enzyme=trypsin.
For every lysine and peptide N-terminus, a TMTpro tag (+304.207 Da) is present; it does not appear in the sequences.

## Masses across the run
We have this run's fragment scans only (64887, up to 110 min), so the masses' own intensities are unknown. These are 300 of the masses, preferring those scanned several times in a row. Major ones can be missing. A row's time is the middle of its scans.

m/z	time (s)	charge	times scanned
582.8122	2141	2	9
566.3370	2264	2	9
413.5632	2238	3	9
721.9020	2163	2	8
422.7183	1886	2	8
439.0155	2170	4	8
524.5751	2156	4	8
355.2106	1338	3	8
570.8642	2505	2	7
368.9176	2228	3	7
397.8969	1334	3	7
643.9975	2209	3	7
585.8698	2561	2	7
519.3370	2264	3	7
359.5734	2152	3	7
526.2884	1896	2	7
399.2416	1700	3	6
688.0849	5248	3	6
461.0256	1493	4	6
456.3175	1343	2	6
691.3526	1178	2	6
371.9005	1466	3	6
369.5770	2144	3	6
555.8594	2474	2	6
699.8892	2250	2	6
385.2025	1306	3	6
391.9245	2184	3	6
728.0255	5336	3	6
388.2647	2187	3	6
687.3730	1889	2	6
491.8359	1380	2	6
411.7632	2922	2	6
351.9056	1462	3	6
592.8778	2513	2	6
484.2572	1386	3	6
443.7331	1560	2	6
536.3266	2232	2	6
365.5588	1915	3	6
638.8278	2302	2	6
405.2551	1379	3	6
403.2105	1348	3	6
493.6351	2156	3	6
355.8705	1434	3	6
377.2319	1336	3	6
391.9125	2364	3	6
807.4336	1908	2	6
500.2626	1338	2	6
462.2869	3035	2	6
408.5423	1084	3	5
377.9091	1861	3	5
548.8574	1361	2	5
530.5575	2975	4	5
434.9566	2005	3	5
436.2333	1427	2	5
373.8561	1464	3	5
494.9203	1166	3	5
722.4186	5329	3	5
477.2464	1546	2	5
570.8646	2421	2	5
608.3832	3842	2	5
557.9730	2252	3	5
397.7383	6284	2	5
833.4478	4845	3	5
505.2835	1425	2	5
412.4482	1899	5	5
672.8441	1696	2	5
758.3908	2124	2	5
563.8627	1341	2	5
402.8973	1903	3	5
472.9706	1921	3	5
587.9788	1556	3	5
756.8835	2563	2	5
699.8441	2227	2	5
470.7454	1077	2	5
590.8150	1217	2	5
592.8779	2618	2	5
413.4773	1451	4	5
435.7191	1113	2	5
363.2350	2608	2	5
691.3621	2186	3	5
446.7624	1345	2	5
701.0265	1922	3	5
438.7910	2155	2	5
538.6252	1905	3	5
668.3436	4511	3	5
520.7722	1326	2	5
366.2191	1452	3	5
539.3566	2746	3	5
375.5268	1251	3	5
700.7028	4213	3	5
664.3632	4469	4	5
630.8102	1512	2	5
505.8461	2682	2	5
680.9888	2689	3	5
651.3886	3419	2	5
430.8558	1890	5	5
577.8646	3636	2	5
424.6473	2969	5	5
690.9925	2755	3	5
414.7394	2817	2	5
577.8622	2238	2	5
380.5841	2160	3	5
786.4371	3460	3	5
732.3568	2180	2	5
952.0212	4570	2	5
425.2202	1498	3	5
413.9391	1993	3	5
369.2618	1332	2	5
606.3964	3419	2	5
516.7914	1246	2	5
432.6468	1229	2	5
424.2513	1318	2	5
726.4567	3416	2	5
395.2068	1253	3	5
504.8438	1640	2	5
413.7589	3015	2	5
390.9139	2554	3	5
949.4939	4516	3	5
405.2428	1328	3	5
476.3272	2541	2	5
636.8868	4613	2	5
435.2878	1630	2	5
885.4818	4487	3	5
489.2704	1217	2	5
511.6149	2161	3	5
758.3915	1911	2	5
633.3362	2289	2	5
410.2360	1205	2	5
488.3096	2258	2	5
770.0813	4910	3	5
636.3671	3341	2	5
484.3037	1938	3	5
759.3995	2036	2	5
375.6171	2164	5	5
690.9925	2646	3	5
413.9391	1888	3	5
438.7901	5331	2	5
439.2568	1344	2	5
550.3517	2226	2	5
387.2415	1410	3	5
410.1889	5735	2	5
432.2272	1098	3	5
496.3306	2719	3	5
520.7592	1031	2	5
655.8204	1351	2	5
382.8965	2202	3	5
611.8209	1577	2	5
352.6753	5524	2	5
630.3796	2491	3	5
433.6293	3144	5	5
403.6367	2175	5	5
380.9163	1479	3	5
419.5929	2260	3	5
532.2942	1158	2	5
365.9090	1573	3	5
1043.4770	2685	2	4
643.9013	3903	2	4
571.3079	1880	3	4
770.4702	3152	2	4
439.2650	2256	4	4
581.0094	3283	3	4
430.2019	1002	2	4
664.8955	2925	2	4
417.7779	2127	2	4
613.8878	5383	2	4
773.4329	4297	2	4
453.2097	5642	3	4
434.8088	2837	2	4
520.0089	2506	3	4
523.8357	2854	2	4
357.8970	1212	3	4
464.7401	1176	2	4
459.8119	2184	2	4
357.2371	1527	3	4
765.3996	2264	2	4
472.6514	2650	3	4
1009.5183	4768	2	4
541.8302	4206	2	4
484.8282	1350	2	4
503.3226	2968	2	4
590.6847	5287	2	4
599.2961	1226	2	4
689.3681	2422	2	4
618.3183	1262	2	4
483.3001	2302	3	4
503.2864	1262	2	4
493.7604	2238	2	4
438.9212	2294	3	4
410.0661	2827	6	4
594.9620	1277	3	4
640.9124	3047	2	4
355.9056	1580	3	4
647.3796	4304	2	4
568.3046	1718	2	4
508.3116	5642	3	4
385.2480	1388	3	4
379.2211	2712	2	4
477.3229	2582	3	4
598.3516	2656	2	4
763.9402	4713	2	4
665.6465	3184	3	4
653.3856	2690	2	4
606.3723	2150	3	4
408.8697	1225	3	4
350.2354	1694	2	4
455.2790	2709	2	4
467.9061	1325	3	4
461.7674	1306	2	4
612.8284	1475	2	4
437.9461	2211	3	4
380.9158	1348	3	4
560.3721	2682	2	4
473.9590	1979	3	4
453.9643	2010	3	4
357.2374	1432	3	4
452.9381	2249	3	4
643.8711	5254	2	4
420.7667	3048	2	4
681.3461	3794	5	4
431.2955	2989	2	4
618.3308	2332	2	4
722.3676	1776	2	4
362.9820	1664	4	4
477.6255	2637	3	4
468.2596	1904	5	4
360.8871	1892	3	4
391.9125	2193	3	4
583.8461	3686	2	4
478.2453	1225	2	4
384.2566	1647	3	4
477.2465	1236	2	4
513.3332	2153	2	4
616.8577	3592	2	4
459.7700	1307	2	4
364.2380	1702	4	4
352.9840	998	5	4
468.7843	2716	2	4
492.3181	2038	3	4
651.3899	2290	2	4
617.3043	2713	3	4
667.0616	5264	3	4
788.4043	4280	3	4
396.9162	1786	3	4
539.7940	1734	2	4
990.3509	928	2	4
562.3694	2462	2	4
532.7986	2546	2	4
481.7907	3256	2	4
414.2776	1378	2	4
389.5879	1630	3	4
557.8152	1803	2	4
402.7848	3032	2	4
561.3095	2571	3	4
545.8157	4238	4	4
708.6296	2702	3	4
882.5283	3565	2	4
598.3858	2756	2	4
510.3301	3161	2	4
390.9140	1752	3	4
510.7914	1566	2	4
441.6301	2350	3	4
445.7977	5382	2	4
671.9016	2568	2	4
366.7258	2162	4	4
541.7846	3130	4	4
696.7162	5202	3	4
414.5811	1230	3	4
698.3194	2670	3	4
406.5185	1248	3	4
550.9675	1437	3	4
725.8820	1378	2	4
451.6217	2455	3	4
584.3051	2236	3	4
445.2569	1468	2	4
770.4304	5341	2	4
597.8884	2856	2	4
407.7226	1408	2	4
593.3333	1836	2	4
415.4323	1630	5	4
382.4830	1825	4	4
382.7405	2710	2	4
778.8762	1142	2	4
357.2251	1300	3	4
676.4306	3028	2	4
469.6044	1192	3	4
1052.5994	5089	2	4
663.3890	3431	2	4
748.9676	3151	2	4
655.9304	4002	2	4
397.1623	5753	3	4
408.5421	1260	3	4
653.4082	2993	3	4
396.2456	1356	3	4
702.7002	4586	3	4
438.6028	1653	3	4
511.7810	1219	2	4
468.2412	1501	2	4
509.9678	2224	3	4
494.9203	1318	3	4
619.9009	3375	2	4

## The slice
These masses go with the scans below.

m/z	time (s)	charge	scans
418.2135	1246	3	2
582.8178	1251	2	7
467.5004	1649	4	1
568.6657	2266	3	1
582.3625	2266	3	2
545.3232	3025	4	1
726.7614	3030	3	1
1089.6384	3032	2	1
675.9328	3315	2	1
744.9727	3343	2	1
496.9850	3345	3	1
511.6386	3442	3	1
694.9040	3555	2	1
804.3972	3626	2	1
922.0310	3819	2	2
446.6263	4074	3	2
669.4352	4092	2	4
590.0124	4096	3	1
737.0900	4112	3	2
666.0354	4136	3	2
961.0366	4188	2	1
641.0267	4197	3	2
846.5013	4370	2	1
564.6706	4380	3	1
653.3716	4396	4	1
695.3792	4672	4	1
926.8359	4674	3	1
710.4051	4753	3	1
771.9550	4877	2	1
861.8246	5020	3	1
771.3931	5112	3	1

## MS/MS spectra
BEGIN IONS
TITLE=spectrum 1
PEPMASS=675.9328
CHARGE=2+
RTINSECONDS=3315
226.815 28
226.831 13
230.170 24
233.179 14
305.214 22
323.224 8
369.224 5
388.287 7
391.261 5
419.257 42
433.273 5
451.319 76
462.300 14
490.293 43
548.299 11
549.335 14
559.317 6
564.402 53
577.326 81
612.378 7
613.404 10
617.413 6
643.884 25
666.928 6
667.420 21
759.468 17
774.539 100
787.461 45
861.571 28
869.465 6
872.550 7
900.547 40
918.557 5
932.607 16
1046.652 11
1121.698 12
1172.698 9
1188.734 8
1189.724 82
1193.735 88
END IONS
Annotation:
y1 451.319
y2 564.402
y4 774.539
y5 861.571
y6 932.607
b1 419.257
b2 490.293
b3 577.326
b5 787.461
b6 900.547
b3-H2O 559.317
a1 391.261
a2 462.300
a3 549.335
a5 759.468
a6 872.550
parent-H2O++ 666.928
parent-NH3++ 667.420
whole tag 305.214
Proposed peptide: NASPILK
Estimated probability: 0.98

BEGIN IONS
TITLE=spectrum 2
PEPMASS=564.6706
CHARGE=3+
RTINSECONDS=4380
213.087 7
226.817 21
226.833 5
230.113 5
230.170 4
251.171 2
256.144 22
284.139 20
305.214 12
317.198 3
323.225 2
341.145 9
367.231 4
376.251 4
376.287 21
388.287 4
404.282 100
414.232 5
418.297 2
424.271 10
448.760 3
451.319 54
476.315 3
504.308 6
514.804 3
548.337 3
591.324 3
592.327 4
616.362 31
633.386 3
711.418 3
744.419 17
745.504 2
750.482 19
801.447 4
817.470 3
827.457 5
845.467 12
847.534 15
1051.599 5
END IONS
Annotation:
y1 451.319
y3 750.482
y4 847.534
y4++ 424.271
b1 404.282
b3 616.362
b4 744.419
b5 845.467
y3-NH3++ 367.231
b5-H2O 827.457
a1 376.287
a5 817.470
int PD 213.087
int QT 230.113
int PW-CO 256.144
int PW 284.139
int PDQ 341.145
whole tag 305.214
Proposed peptide: VPDQTPWLK
Estimated probability: 0.99

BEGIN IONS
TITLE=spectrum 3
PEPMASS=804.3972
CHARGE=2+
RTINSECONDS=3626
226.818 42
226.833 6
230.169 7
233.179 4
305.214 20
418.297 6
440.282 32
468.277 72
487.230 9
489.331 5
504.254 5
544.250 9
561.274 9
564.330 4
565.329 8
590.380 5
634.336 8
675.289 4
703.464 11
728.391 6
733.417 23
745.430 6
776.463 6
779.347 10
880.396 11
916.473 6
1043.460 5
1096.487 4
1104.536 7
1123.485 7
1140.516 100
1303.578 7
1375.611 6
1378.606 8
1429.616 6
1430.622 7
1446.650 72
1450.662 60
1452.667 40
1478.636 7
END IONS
Annotation:
y4 504.254
y5 561.274
y7 779.347
y8 880.396
y9 1043.460
y10 1140.516
b1 468.277
b2 565.329
b3 728.391
b5 916.473
b7 1104.536
y4-NH3 487.230
y5-NH3 544.250
y6-NH3 675.289
y10-NH3 1123.485
a1 440.282
whole tag 305.214
Proposed peptide: YPYTSMGPMTR
Estimated probability: 0.99

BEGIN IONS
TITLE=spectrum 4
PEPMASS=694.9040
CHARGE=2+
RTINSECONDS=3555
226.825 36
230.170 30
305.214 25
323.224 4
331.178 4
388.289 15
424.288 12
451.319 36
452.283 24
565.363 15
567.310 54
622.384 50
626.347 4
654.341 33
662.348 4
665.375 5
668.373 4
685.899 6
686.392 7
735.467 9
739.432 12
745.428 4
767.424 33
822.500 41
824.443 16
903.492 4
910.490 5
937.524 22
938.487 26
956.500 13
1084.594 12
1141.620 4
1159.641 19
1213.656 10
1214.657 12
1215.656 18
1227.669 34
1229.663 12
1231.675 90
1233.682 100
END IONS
Annotation:
y1 451.319
y2 565.363
y3 622.384
y4 735.467
y5 822.500
y6 937.524
b1 452.283
b2 567.310
b3 654.341
b4 767.424
b5 824.443
b6 938.487
a1 424.288
a3 626.347
a4 739.432
a6 910.490
parent-H2O++ 685.899
parent-NH3++ 686.392
whole tag 305.214
Proposed peptide: FDSLGNK
Estimated probability: 0.99

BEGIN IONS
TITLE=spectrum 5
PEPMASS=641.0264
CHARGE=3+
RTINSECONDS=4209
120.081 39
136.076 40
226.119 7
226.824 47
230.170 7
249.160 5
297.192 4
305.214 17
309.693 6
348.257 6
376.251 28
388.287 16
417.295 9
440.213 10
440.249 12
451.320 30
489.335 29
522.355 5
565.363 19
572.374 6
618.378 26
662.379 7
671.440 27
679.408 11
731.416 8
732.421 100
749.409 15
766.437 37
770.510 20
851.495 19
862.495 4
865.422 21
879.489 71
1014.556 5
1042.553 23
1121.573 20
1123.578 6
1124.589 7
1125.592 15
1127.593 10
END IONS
Annotation:
y1 451.320
y2 565.363
y3 679.408
y4 766.437
b1 376.251
b2 489.335
b3 618.378
b4 732.421
b5 879.489
b6 1042.553
y3-NH3 662.379
y4-NH3 749.409
y5-NH3 862.495
a1 348.257
a5 851.495
a6 1014.556
Imm-F 120.081
Imm-Y 136.076
whole tag 305.214
Proposed peptide: AIENFYISNNK
Estimated probability: 0.99

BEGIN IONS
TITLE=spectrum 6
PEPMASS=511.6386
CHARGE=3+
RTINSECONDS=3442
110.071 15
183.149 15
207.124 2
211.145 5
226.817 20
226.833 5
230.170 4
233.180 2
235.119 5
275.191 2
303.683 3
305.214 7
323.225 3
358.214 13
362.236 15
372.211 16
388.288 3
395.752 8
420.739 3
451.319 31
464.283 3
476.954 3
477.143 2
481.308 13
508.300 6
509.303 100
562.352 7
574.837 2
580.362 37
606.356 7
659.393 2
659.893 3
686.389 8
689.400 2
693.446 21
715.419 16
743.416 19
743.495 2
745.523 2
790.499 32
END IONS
Annotation:
y1 451.319
y2 580.362
y3 693.446
y4 790.499
y4++ 395.752
y5++ 464.283
b1 362.236
b2 509.303
b3 606.356
b4 743.416
b4++ 372.211
b5++ 420.739
y2-H2O 562.352
a2 481.308
a4 715.419
int PL-CO 183.149
int PH-CO 207.124
int PL 211.145
int PH 235.119
Imm-H 110.071
whole tag 305.214
Proposed peptide: GFPHPLEK
Estimated probability: 0.99

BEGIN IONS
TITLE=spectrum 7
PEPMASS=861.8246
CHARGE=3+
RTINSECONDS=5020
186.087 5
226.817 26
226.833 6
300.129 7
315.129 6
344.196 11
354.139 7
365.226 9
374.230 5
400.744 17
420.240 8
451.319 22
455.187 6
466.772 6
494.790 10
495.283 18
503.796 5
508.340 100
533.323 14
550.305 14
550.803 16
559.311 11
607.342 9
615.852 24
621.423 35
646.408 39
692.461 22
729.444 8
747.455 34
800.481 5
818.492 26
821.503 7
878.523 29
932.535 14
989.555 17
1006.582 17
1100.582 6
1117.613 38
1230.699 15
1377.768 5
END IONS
Annotation:
y1 451.319
y2 508.340
y3 621.423
y4 692.461
y5 821.503
y6 878.523
y7 1006.582
y7++ 503.796
b1 420.240
b2 533.323
b3 646.408
b4 747.455
b5 818.492
b6 932.535
b7 989.555
b8 1117.613
b9 1230.699
b10 1377.768
y7-H2O++ 494.790
y7-NH3++ 495.283
b4-H2O 729.444
b5-H2O 800.481
b8-NH3 1100.582
int AN 186.087
int NGQ 300.129
int QGE 315.129
Proposed peptide: DLLTANGQIFTVQGEAIGK
Estimated probability: 0.99

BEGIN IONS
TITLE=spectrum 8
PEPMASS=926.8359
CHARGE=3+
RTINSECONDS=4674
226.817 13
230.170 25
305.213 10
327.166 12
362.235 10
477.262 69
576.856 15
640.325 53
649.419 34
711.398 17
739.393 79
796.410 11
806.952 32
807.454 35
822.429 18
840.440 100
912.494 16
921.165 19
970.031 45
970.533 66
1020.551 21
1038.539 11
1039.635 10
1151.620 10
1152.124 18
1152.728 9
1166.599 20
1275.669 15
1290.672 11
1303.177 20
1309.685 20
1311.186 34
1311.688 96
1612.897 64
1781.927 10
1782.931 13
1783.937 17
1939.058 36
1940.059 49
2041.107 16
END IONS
Annotation:
y3 649.419
y7++ 576.856
y11 1612.897
y11++ 806.952
y14 1939.058
y14++ 970.031
y15++ 1020.551
y17++ 1151.620
b1 362.235
b2 477.262
b3 640.325
b4 739.393
b5 840.440
b7 1038.539
b8 1166.599
y13-H2O++ 912.494
b5-H2O 822.429
a4 711.398
parent-NH3+++ 921.165
int PTQ 327.166
whole tag 305.213
y11++ 13C 807.454
y14++ 13C 970.533
y17++ 13C 1152.124
y14 13C 1940.059
Proposed peptide: GDYVTPTQPFSELSFRPTK
Estimated probability: 0.99

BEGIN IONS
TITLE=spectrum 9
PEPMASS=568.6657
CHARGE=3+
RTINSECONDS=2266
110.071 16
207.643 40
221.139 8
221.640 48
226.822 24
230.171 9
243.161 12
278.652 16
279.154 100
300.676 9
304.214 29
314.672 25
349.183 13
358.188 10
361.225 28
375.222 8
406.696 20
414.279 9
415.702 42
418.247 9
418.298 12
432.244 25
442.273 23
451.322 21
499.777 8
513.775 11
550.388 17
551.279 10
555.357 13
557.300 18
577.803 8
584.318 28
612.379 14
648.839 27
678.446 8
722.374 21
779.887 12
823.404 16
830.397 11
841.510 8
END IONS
Annotation:
y1 451.322
y2 550.388
y3 678.446
y4 841.510
b1 418.298
b2 555.357
b3 612.379
b4++ 375.222
b5++ 432.244
b6++ 513.775
b7++ 577.803
Imm-H 110.071
Proposed peptide: LHGHNYQVK
Estimated probability: 0.99

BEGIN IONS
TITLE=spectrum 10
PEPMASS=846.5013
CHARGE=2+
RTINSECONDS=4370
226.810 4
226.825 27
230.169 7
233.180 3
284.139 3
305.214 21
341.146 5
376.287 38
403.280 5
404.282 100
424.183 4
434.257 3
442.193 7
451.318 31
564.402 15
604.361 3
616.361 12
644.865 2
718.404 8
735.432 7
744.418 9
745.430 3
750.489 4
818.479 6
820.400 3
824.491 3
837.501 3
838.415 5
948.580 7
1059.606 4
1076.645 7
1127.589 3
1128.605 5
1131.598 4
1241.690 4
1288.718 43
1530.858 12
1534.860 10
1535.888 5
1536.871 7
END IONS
Same neutral mass as scan 2, at another charge and at about the same time. Recurring here: scan 2's b1, b3, b4, y1 and y3.
Annotation:
y1 451.318
y2 564.402
y3 750.489
y5 948.580
y6 1076.645
y8 1288.718
y8++ 644.865
b1 404.282
b3 616.361
b4 744.418
b7 1128.605
b8 1241.690
y6-NH3 1059.606
a1 376.287
parent-H2O++ 837.501
int PW 284.139
int PDQ 341.146
int PDQT 442.193
whole tag 305.214
Proposed peptide: VPDQTPWLK
Estimated probability: 0.99

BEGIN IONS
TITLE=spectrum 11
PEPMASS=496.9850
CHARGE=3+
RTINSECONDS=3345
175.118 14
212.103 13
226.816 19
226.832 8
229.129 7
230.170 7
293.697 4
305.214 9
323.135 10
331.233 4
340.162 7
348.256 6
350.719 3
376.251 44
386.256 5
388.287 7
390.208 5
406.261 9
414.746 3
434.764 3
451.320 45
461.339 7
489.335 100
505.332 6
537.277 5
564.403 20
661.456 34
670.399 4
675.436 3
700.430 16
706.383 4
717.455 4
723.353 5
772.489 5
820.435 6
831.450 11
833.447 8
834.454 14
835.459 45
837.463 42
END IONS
Annotation:
y1 451.320
y2 564.403
y3 661.456
y3++ 331.233
b1 376.251
b2 489.335
b4 700.430
y4-NH3 772.489
a1 348.256
a2 461.339
int PN 212.103
int PNQ 340.162
whole tag 305.214
Proposed peptide: ALPNQPIK
Estimated probability: 0.99

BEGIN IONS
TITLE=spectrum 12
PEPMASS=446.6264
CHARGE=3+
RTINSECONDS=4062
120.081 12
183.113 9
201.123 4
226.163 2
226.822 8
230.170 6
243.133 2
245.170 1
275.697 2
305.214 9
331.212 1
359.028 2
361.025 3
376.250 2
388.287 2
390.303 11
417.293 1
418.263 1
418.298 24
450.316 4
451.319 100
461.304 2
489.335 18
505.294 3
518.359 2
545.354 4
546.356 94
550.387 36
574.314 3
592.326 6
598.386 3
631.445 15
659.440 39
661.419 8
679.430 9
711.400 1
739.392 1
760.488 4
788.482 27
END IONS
Annotation:
y1 451.319
y1++ 226.163
y2 550.387
y2++ 275.697
y3 679.430
b1 418.298
b2 489.335
b3 546.356
b4 659.440
b5 788.482
y3-H2O 661.419
y3-H2O++ 331.212
a1 390.303
a3 518.359
a4 631.445
a5 760.488
int LE 243.133
whole tag 305.214
Proposed peptide: IAGLEVK
Estimated probability: 0.99

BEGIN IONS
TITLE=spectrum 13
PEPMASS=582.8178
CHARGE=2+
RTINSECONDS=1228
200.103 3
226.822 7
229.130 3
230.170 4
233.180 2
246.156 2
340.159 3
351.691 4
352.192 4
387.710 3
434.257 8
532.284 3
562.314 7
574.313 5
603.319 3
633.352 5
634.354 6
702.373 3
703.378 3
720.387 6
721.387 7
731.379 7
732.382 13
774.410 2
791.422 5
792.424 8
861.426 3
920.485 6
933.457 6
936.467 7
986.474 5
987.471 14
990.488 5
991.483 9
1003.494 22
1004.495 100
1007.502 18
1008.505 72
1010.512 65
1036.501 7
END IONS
Annotation:
y2 246.156
y5 532.284
y6 603.319
y7 731.379
b1 434.257
b2 562.314
b3 633.352
b4 720.387
b5 791.422
y2-NH3 229.130
b4-H2O 702.373
Proposed peptide: EQASAQAR
Estimated probability: 0.90

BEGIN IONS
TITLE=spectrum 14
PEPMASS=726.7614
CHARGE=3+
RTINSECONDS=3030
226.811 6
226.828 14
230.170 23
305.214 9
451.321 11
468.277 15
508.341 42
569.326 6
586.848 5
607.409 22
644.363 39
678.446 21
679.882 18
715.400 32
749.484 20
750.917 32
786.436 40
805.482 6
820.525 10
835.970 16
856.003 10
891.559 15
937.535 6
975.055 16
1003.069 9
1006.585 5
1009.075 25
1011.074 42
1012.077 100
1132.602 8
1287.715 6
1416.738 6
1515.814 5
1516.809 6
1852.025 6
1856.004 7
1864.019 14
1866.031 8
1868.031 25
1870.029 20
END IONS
Annotation:
y1 451.321
y2 508.341
y3 607.409
y4 678.446
y5 749.484
y6 820.525
y7 891.559
y8 1006.585
y11++ 805.482
y12++ 856.003
b1 468.277
b2 569.326
b5++ 586.848
b6 1287.715
b6++ 644.363
b7++ 679.882
b8++ 715.400
b9++ 750.917
b10++ 786.436
b11++ 835.970
whole tag 305.214
Proposed peptide: YTGNKDAAAAVGK
Estimated probability: 0.99

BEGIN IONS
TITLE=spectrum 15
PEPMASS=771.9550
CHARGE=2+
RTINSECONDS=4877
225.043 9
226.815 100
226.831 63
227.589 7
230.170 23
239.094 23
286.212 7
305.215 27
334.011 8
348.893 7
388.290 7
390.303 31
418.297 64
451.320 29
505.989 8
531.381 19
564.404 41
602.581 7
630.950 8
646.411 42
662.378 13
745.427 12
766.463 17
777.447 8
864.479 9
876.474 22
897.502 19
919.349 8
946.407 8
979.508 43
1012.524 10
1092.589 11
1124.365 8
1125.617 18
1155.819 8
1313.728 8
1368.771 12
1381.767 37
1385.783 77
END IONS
Annotation:
y1 451.320
y2 564.404
y4 766.463
y5 897.502
y6 1012.524
y7 1125.617
b1 418.297
b2 531.381
b3 646.411
b4 777.447
b5 864.479
b6 979.508
b7 1092.589
a1 390.303
whole tag 305.215
Proposed peptide: ILDMSDLK
Estimated probability: 0.99

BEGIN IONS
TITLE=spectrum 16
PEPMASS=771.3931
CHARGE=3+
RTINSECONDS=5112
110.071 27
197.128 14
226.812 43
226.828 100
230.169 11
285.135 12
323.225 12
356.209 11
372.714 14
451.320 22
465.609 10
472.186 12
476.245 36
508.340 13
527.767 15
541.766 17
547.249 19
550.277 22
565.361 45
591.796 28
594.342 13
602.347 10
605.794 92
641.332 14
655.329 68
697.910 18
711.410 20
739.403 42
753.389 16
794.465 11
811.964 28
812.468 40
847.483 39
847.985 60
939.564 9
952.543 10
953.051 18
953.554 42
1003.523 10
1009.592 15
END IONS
Annotation:
y4 547.249
y8 1003.523
b3 602.347
b4 739.403
b6++ 476.245
b7++ 541.766
b8++ 605.794
b9++ 655.329
b11++ 753.389
a4 711.410
int PDMQ 472.186
int PVLFH 594.342
Imm-H 110.071
Proposed peptide: Q[-17.0265]SVHPDMQVPVLFHYDI
Estimated probability: 0.70

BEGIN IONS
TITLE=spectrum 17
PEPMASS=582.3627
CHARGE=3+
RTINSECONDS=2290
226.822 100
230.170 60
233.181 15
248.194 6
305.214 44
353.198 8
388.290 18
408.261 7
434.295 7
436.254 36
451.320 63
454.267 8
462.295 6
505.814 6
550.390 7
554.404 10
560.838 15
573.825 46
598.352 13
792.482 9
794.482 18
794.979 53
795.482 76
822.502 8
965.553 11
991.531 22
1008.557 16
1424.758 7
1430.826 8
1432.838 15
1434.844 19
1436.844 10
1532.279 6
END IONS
Annotation:
y1 451.320
y2 550.390
y5 822.502
b3++ 462.295
b4++ 505.814
b6++ 598.352
y1-NH3 434.295
whole tag 305.214
Proposed peptide: KGESANVK
Estimated probability: 0.90

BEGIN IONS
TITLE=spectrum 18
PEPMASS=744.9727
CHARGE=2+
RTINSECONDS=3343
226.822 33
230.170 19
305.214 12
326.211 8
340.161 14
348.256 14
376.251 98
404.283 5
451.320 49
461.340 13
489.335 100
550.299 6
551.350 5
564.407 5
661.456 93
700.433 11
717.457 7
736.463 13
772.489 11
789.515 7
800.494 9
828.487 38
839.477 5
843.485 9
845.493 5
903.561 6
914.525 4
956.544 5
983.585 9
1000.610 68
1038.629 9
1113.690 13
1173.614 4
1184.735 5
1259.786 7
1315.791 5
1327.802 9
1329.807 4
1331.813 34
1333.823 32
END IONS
The same neutral mass as scan 11, in a different charge state and at about the same time. Recurring here: scan 11's b1, b2, b4, y1, y2 and y3.
Annotation:
y1 451.320
y2 564.407
y3 661.456
y4 789.515
y5 903.561
y6 1000.610
y7 1113.690
b1 376.251
b2 489.335
b4 700.433
b5 828.487
b7 1038.629
y4-NH3 772.489
y6-NH3 983.585
a1 348.256
a2 461.340
a5 800.494
parent-NH3++ 736.463
int PNQ 340.161
int PNQPI 550.299
whole tag 305.214
Proposed peptide: ALPNQPIK
Estimated probability: 0.99

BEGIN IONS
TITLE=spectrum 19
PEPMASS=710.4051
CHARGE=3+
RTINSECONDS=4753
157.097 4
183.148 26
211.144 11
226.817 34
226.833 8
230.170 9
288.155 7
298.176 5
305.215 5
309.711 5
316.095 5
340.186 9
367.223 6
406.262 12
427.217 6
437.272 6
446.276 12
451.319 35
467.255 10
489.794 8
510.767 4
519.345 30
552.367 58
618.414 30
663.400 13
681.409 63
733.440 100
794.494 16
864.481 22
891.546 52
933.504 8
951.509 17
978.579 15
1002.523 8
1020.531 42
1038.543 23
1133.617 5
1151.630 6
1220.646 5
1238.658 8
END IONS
Annotation:
y1 451.319
y2 552.367
y3 681.409
y4 794.494
y5 891.546
y5++ 446.276
y6 978.579
y6++ 489.794
b1 406.262
b2 519.345
b3 618.414
b4 733.440
b5 864.481
b6 951.509
b7 1038.543
b8 1151.630
b9 1238.658
y3-H2O 663.400
y5-H2O++ 437.272
b6-H2O 933.504
b7-H2O 1020.531
b8-H2O 1133.617
b9-H2O 1220.646
int PI-CO 183.148
int PI 211.144
int SSI 288.155
int ISP 298.176
int PIE 340.186
int SPIE 427.217
whole tag 305.215
Proposed peptide: TIVDMSSISPIETK
Estimated probability: 0.99

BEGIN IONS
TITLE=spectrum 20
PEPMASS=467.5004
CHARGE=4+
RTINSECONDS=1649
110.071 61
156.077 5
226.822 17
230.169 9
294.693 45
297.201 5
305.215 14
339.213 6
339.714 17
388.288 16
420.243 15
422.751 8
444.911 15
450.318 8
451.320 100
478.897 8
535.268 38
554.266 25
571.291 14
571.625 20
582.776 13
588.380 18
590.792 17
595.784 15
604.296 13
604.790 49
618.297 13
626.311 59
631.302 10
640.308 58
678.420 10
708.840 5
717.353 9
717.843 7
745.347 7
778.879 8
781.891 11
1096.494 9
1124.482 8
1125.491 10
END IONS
Annotation:
y1 451.320
y2 588.380
y2++ 294.693
y9+++ 444.911
b1 420.243
b2 535.268
b7++ 554.266
b8++ 604.790
b9++ 640.308
b10++ 708.840
b8-H2O++ 595.784
b9-H2O++ 631.302
Imm-H 110.071
whole tag 305.215
Proposed peptide: DDASREETAHK
Estimated probability: 0.99

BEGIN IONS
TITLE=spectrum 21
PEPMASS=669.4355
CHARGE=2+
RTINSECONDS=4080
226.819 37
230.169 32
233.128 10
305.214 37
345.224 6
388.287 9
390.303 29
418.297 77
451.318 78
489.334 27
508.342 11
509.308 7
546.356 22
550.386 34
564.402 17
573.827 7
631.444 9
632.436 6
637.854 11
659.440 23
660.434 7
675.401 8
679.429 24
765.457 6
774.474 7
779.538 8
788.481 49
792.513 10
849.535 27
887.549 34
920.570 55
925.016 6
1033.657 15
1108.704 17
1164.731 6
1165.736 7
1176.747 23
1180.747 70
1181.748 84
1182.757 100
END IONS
The same neutral mass as scan 12, at another charge and at about the same time. Shared peaks include scan 12's b1, b2, b3, b4, b5, y1, y2 and y3.
Annotation:
y1 451.318
y2 550.386
y3 679.429
y4 792.513
y5 849.535
y6 920.570
b1 418.297
b2 489.334
b3 546.356
b4 659.440
b5 788.481
b6 887.549
a1 390.303
a4 631.444
parent-H2O++ 660.434
whole tag 305.214
Proposed peptide: IAGLEVK
Estimated probability: 0.99

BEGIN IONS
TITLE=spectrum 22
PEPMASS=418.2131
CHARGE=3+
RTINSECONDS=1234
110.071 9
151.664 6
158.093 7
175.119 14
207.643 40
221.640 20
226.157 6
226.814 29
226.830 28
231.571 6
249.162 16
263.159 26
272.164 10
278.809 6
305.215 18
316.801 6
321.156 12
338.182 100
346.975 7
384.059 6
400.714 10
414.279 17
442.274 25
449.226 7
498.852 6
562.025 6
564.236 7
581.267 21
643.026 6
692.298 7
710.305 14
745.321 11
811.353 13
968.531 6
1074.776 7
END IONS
Annotation:
y1 175.119
y2 338.182
y4 581.267
y5 710.305
y6 811.353
b1 442.274
b1++ 221.640
b2++ 272.164
b4++ 400.714
y1-NH3 158.093
y2-NH3 321.156
y4-NH3 564.236
y5-H2O 692.298
b2-H2O++ 263.159
b5-H2O++ 449.226
a1 414.279
Imm-H 110.071
whole tag 305.215
Proposed peptide: HTEQDYR
Estimated probability: 0.99

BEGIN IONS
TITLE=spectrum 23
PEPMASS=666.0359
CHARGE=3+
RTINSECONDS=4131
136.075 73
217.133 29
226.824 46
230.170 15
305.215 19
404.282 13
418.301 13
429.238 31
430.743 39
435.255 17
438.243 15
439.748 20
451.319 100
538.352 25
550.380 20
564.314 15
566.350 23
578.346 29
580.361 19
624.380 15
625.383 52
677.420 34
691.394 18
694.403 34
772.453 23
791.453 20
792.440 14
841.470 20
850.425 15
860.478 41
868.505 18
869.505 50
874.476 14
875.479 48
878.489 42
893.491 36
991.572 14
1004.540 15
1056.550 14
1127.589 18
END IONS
Annotation:
y1 451.319
y2 538.352
y3 625.383
y4 772.453
y5 869.505
y5++ 435.255
b1 418.301
b4 691.394
b5 792.440
b6 893.491
b7 1056.550
b8 1127.589
b6-H2O 875.479
Imm-Y 136.075
whole tag 305.215
Proposed peptide: IGTDTTYAPFSSK
Estimated probability: 0.99
Likely also present: VSSVNSIYFNEK (3+, m/z 665.71): b3 578.346, y2 580.361, y3 694.403, b5 791.453, y4 841.470, b6 878.489, b7 991.572, y5 1004.540

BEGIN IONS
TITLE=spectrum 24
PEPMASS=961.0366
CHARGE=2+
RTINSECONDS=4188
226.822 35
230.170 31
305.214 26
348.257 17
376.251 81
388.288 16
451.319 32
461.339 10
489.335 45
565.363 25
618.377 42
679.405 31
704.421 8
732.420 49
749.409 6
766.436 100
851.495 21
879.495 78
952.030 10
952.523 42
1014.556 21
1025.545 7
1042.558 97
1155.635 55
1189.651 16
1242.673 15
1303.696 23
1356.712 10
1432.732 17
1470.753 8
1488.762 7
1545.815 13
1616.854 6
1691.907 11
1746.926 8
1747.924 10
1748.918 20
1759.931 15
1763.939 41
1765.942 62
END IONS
Same neutral mass as scan 5, at another charge and at about the same time. The peaks in common include scan 5's b3, b4, b5, b6, y1, y2, y3 and y4.
Annotation:
y1 451.319
y2 565.363
y3 679.405
y4 766.436
y7 1189.651
y8 1303.696
y9 1432.732
y10 1545.815
b1 376.251
b2 489.335
b3 618.377
b4 732.420
b5 879.495
b6 1042.558
b7 1155.635
b8 1242.673
b9 1356.712
b10 1470.753
y4-NH3 749.409
a1 348.257
a2 461.339
a4 704.421
a5 851.495
a6 1014.556
parent-H2O++ 952.030
parent-NH3++ 952.523
whole tag 305.214
Proposed peptide: AIENFYISNNK
Estimated probability: 0.99

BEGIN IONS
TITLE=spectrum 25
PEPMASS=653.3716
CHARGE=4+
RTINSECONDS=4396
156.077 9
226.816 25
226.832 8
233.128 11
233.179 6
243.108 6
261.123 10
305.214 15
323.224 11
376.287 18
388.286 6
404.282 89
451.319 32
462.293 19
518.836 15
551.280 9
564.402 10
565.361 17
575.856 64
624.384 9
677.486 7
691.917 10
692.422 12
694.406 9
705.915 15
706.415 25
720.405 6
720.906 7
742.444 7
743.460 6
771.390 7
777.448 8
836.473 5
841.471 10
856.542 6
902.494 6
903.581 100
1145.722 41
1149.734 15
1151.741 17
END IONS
Annotation:
y1 451.319
y2 565.361
y3 694.406
y4 841.471
b3++ 462.293
b4++ 518.836
b5++ 575.856
b6++ 624.384
b7++ 705.915
whole tag 305.214
b7++ 13C 706.415
Proposed peptide: EKGINPYPYVFENK
Estimated probability: 0.99

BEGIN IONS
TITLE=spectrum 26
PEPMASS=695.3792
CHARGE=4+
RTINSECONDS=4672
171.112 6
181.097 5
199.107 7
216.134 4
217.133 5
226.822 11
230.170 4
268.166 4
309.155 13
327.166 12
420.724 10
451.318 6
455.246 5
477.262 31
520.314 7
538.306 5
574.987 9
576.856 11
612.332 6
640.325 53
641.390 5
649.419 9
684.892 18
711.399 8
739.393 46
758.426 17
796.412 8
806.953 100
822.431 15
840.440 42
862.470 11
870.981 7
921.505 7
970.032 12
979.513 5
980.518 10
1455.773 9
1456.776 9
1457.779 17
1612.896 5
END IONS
Same neutral mass as scan 8, at another charge and at about the same time. Recurring here: that scan's b3, b4, b5, y3, y7++, y11, y11++ and y14++.
Annotation:
y1 451.318
y3 649.419
y6++ 520.314
y7++ 576.856
y9++ 684.892
y10++ 758.426
y11 1612.896
y11++ 806.953
y11+++ 538.306
y12++ 870.981
y13++ 921.505
y14++ 970.032
b2 477.262
b3 640.325
b4 739.393
b5 840.440
y12-NH3++ 862.470
b5-H2O 822.431
a3 612.332
a4 711.399
int TP-CO 171.112
int TP-H2O 181.097
int TP 199.107
int PTQ-H2O 309.155
int PTQ 327.166
Proposed peptide: GDYVTPTQPFSELSFRPTK
Estimated probability: 0.99

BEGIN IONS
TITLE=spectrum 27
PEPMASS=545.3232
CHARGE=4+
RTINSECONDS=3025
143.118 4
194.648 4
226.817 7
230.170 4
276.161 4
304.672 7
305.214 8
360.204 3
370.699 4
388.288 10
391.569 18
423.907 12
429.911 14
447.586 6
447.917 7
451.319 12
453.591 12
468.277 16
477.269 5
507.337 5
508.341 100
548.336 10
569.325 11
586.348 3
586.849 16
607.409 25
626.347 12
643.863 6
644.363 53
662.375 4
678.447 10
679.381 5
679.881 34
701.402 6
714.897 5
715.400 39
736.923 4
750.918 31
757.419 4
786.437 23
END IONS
The same neutral mass as scan 14, in a different charge state and at about the same time. Recurring here: that scan's b7++, b8++, b9++, b10++, y1, y2, y3 and y4.
Annotation:
y1 451.319
y2 508.341
y3 607.409
y4 678.447
b1 468.277
b2 569.325
b3 626.347
b5++ 586.849
b6++ 644.363
b7++ 679.881
b8++ 715.400
b9++ 750.918
b10++ 786.437
int KD 548.336
int NKD 662.375
whole tag 305.214
Proposed peptide: YTGNKDAAAAVGK
Estimated probability: 0.99

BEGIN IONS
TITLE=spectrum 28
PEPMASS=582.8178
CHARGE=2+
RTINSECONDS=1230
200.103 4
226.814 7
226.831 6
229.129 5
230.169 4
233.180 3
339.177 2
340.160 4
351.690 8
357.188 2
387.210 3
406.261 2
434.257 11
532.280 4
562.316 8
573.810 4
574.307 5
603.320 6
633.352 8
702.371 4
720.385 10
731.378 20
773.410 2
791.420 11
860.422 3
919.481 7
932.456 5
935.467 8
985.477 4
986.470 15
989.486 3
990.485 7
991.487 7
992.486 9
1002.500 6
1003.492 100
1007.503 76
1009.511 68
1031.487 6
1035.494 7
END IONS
The same precursor as scan 13 and at about the same time. Recurring here: scan 13's b1, b2, b3, b4, b5, y5, y6 and y7.
Annotation:
y5 532.280
y6 603.320
y7 731.378
b1 434.257
b2 562.316
b3 633.352
b4 720.385
b5 791.420
b6 919.481
y2-NH3 229.129
y3-NH3 357.188
b4-H2O 702.371
b5-H2O 773.410
a1 406.261
parent-H2O++ 573.810
parent-NH3++ 574.307
Proposed peptide: EQASAQAR
Estimated probability: 0.99

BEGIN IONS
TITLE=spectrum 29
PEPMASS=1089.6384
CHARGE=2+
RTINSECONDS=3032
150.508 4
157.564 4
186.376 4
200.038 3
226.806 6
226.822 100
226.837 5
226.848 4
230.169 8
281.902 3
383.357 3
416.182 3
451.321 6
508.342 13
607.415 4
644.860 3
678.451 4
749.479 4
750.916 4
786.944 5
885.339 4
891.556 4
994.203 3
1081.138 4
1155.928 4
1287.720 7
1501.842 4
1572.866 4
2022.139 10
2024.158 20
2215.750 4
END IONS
The same neutral mass as scan 14, at another charge and at about the same time. Recurring here: scan 14's b6, b9++, y1, y2, y3, y4, y5 and y7.
Annotation:
y1 451.321
y2 508.342
y3 607.415
y4 678.451
y5 749.479
y7 891.556
b6 1287.720
b9++ 750.916
parent-NH3++ 1081.138
Proposed peptide: YTGNKDAAAAVGK
Estimated probability: 0.99

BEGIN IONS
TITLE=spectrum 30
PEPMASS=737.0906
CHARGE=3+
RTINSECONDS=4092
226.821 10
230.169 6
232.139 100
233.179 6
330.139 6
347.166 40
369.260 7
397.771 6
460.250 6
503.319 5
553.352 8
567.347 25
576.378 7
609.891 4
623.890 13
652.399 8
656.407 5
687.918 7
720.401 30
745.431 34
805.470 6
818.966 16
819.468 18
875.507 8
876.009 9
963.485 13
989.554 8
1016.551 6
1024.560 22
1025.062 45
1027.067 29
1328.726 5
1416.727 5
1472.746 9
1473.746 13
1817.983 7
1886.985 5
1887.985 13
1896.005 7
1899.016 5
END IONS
Annotation:
y2 232.139
y3 347.166
y4 460.250
y6 720.401
y9 963.485
y15 1472.746
b1++ 369.260
b2++ 397.771
b5++ 503.319
b6++ 567.347
b7++ 623.890
b8++ 652.399
b9++ 687.918
b10++ 745.431
b11++ 818.966
b12++ 875.507
b14++ 989.554
y3-NH3 330.139
b11++ 13C 819.468
b12++ 13C 876.009
y15 13C 1473.746
Proposed peptide: KGPGGQIGADFIIN[+0.9840]GR
Estimated probability: 0.99

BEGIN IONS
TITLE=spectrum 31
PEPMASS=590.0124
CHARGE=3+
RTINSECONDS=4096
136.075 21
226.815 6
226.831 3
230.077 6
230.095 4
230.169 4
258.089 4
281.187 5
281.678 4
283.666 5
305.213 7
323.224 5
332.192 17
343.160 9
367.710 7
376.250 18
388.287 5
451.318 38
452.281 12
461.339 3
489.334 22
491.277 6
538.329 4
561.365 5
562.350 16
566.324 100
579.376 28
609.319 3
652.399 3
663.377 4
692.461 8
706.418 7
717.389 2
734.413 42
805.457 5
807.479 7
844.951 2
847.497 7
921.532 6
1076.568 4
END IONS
Annotation:
y1 451.318
y2 579.376
y3 692.461
y4 807.479
y5 921.532
b1 452.281
b2 566.324
b3 663.377
b4 734.413
b5 847.497
b7 1076.568
y2-H2O 561.365
y2-NH3 562.350
y2-NH3++ 281.678
b4-NH3 717.389
a2 538.329
a4 706.418
int ND 230.077
int IND 343.160
whole tag 305.213
Proposed peptide: FNPAINDLQK
Estimated probability: 0.99

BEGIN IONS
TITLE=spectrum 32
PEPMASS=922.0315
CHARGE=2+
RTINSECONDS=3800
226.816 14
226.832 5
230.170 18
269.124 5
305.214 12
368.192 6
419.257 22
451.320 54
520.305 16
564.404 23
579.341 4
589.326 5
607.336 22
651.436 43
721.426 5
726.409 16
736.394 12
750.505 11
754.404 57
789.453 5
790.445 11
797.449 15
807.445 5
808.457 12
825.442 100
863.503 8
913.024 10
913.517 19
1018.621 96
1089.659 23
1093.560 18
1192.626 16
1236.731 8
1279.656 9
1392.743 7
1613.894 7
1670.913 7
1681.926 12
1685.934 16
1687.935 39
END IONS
Annotation:
y1 451.320
y2 564.404
y3 651.436
y4 750.505
y7 1018.621
y8 1089.659
y9 1236.731
b1 419.257
b2 520.305
b3 607.336
b4 754.404
b5 825.442
b8 1093.560
b9 1192.626
b10 1279.656
b11 1392.743
b3-H2O 589.326
b4-H2O 736.394
a3 579.341
a4 726.409
a5 797.449
parent-H2O++ 913.024
parent-NH3++ 913.517
int PGN 269.124
int PGNV 368.192
whole tag 305.214
Proposed peptide: NTSFAPGNVSIK
Estimated probability: 0.99

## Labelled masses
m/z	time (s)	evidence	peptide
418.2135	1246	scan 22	HTEQDYR
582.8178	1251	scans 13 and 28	EQASAQAR
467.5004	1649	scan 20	DDASREETAHK
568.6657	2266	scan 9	LHGHNYQVK
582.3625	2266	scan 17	KGESANVK
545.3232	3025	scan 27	YTGNKDAAAAVGK
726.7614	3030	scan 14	YTGNKDAAAAVGK
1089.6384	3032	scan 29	YTGNKDAAAAVGK
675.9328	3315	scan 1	NASPILK
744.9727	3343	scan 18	ALPNQPIK
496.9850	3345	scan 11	ALPNQPIK
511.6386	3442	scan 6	GFPHPLEK
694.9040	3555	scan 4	FDSLGNK
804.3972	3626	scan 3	YPYTSMGPMTR
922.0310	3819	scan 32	NTSFAPGNVSIK
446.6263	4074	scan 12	IAGLEVK
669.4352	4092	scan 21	IAGLEVK
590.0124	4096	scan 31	FNPAINDLQK
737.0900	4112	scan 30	KGPGGQIGADFIIN[+0.9840]GR
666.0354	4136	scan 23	IGTDTTYAPFSSK
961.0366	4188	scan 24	AIENFYISNNK
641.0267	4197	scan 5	AIENFYISNNK
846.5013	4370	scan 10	VPDQTPWLK
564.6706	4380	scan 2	VPDQTPWLK
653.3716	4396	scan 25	EKGINPYPYVFENK
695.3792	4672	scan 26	GDYVTPTQPFSELSFRPTK
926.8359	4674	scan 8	GDYVTPTQPFSELSFRPTK
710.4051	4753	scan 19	TIVDMSSISPIETK
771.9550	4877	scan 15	ILDMSDLK
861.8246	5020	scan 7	DLLTANGQIFTVQGEAIGK
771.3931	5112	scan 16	Q[-17.0265]SVHPDMQVPVLFHYDI (uncertain)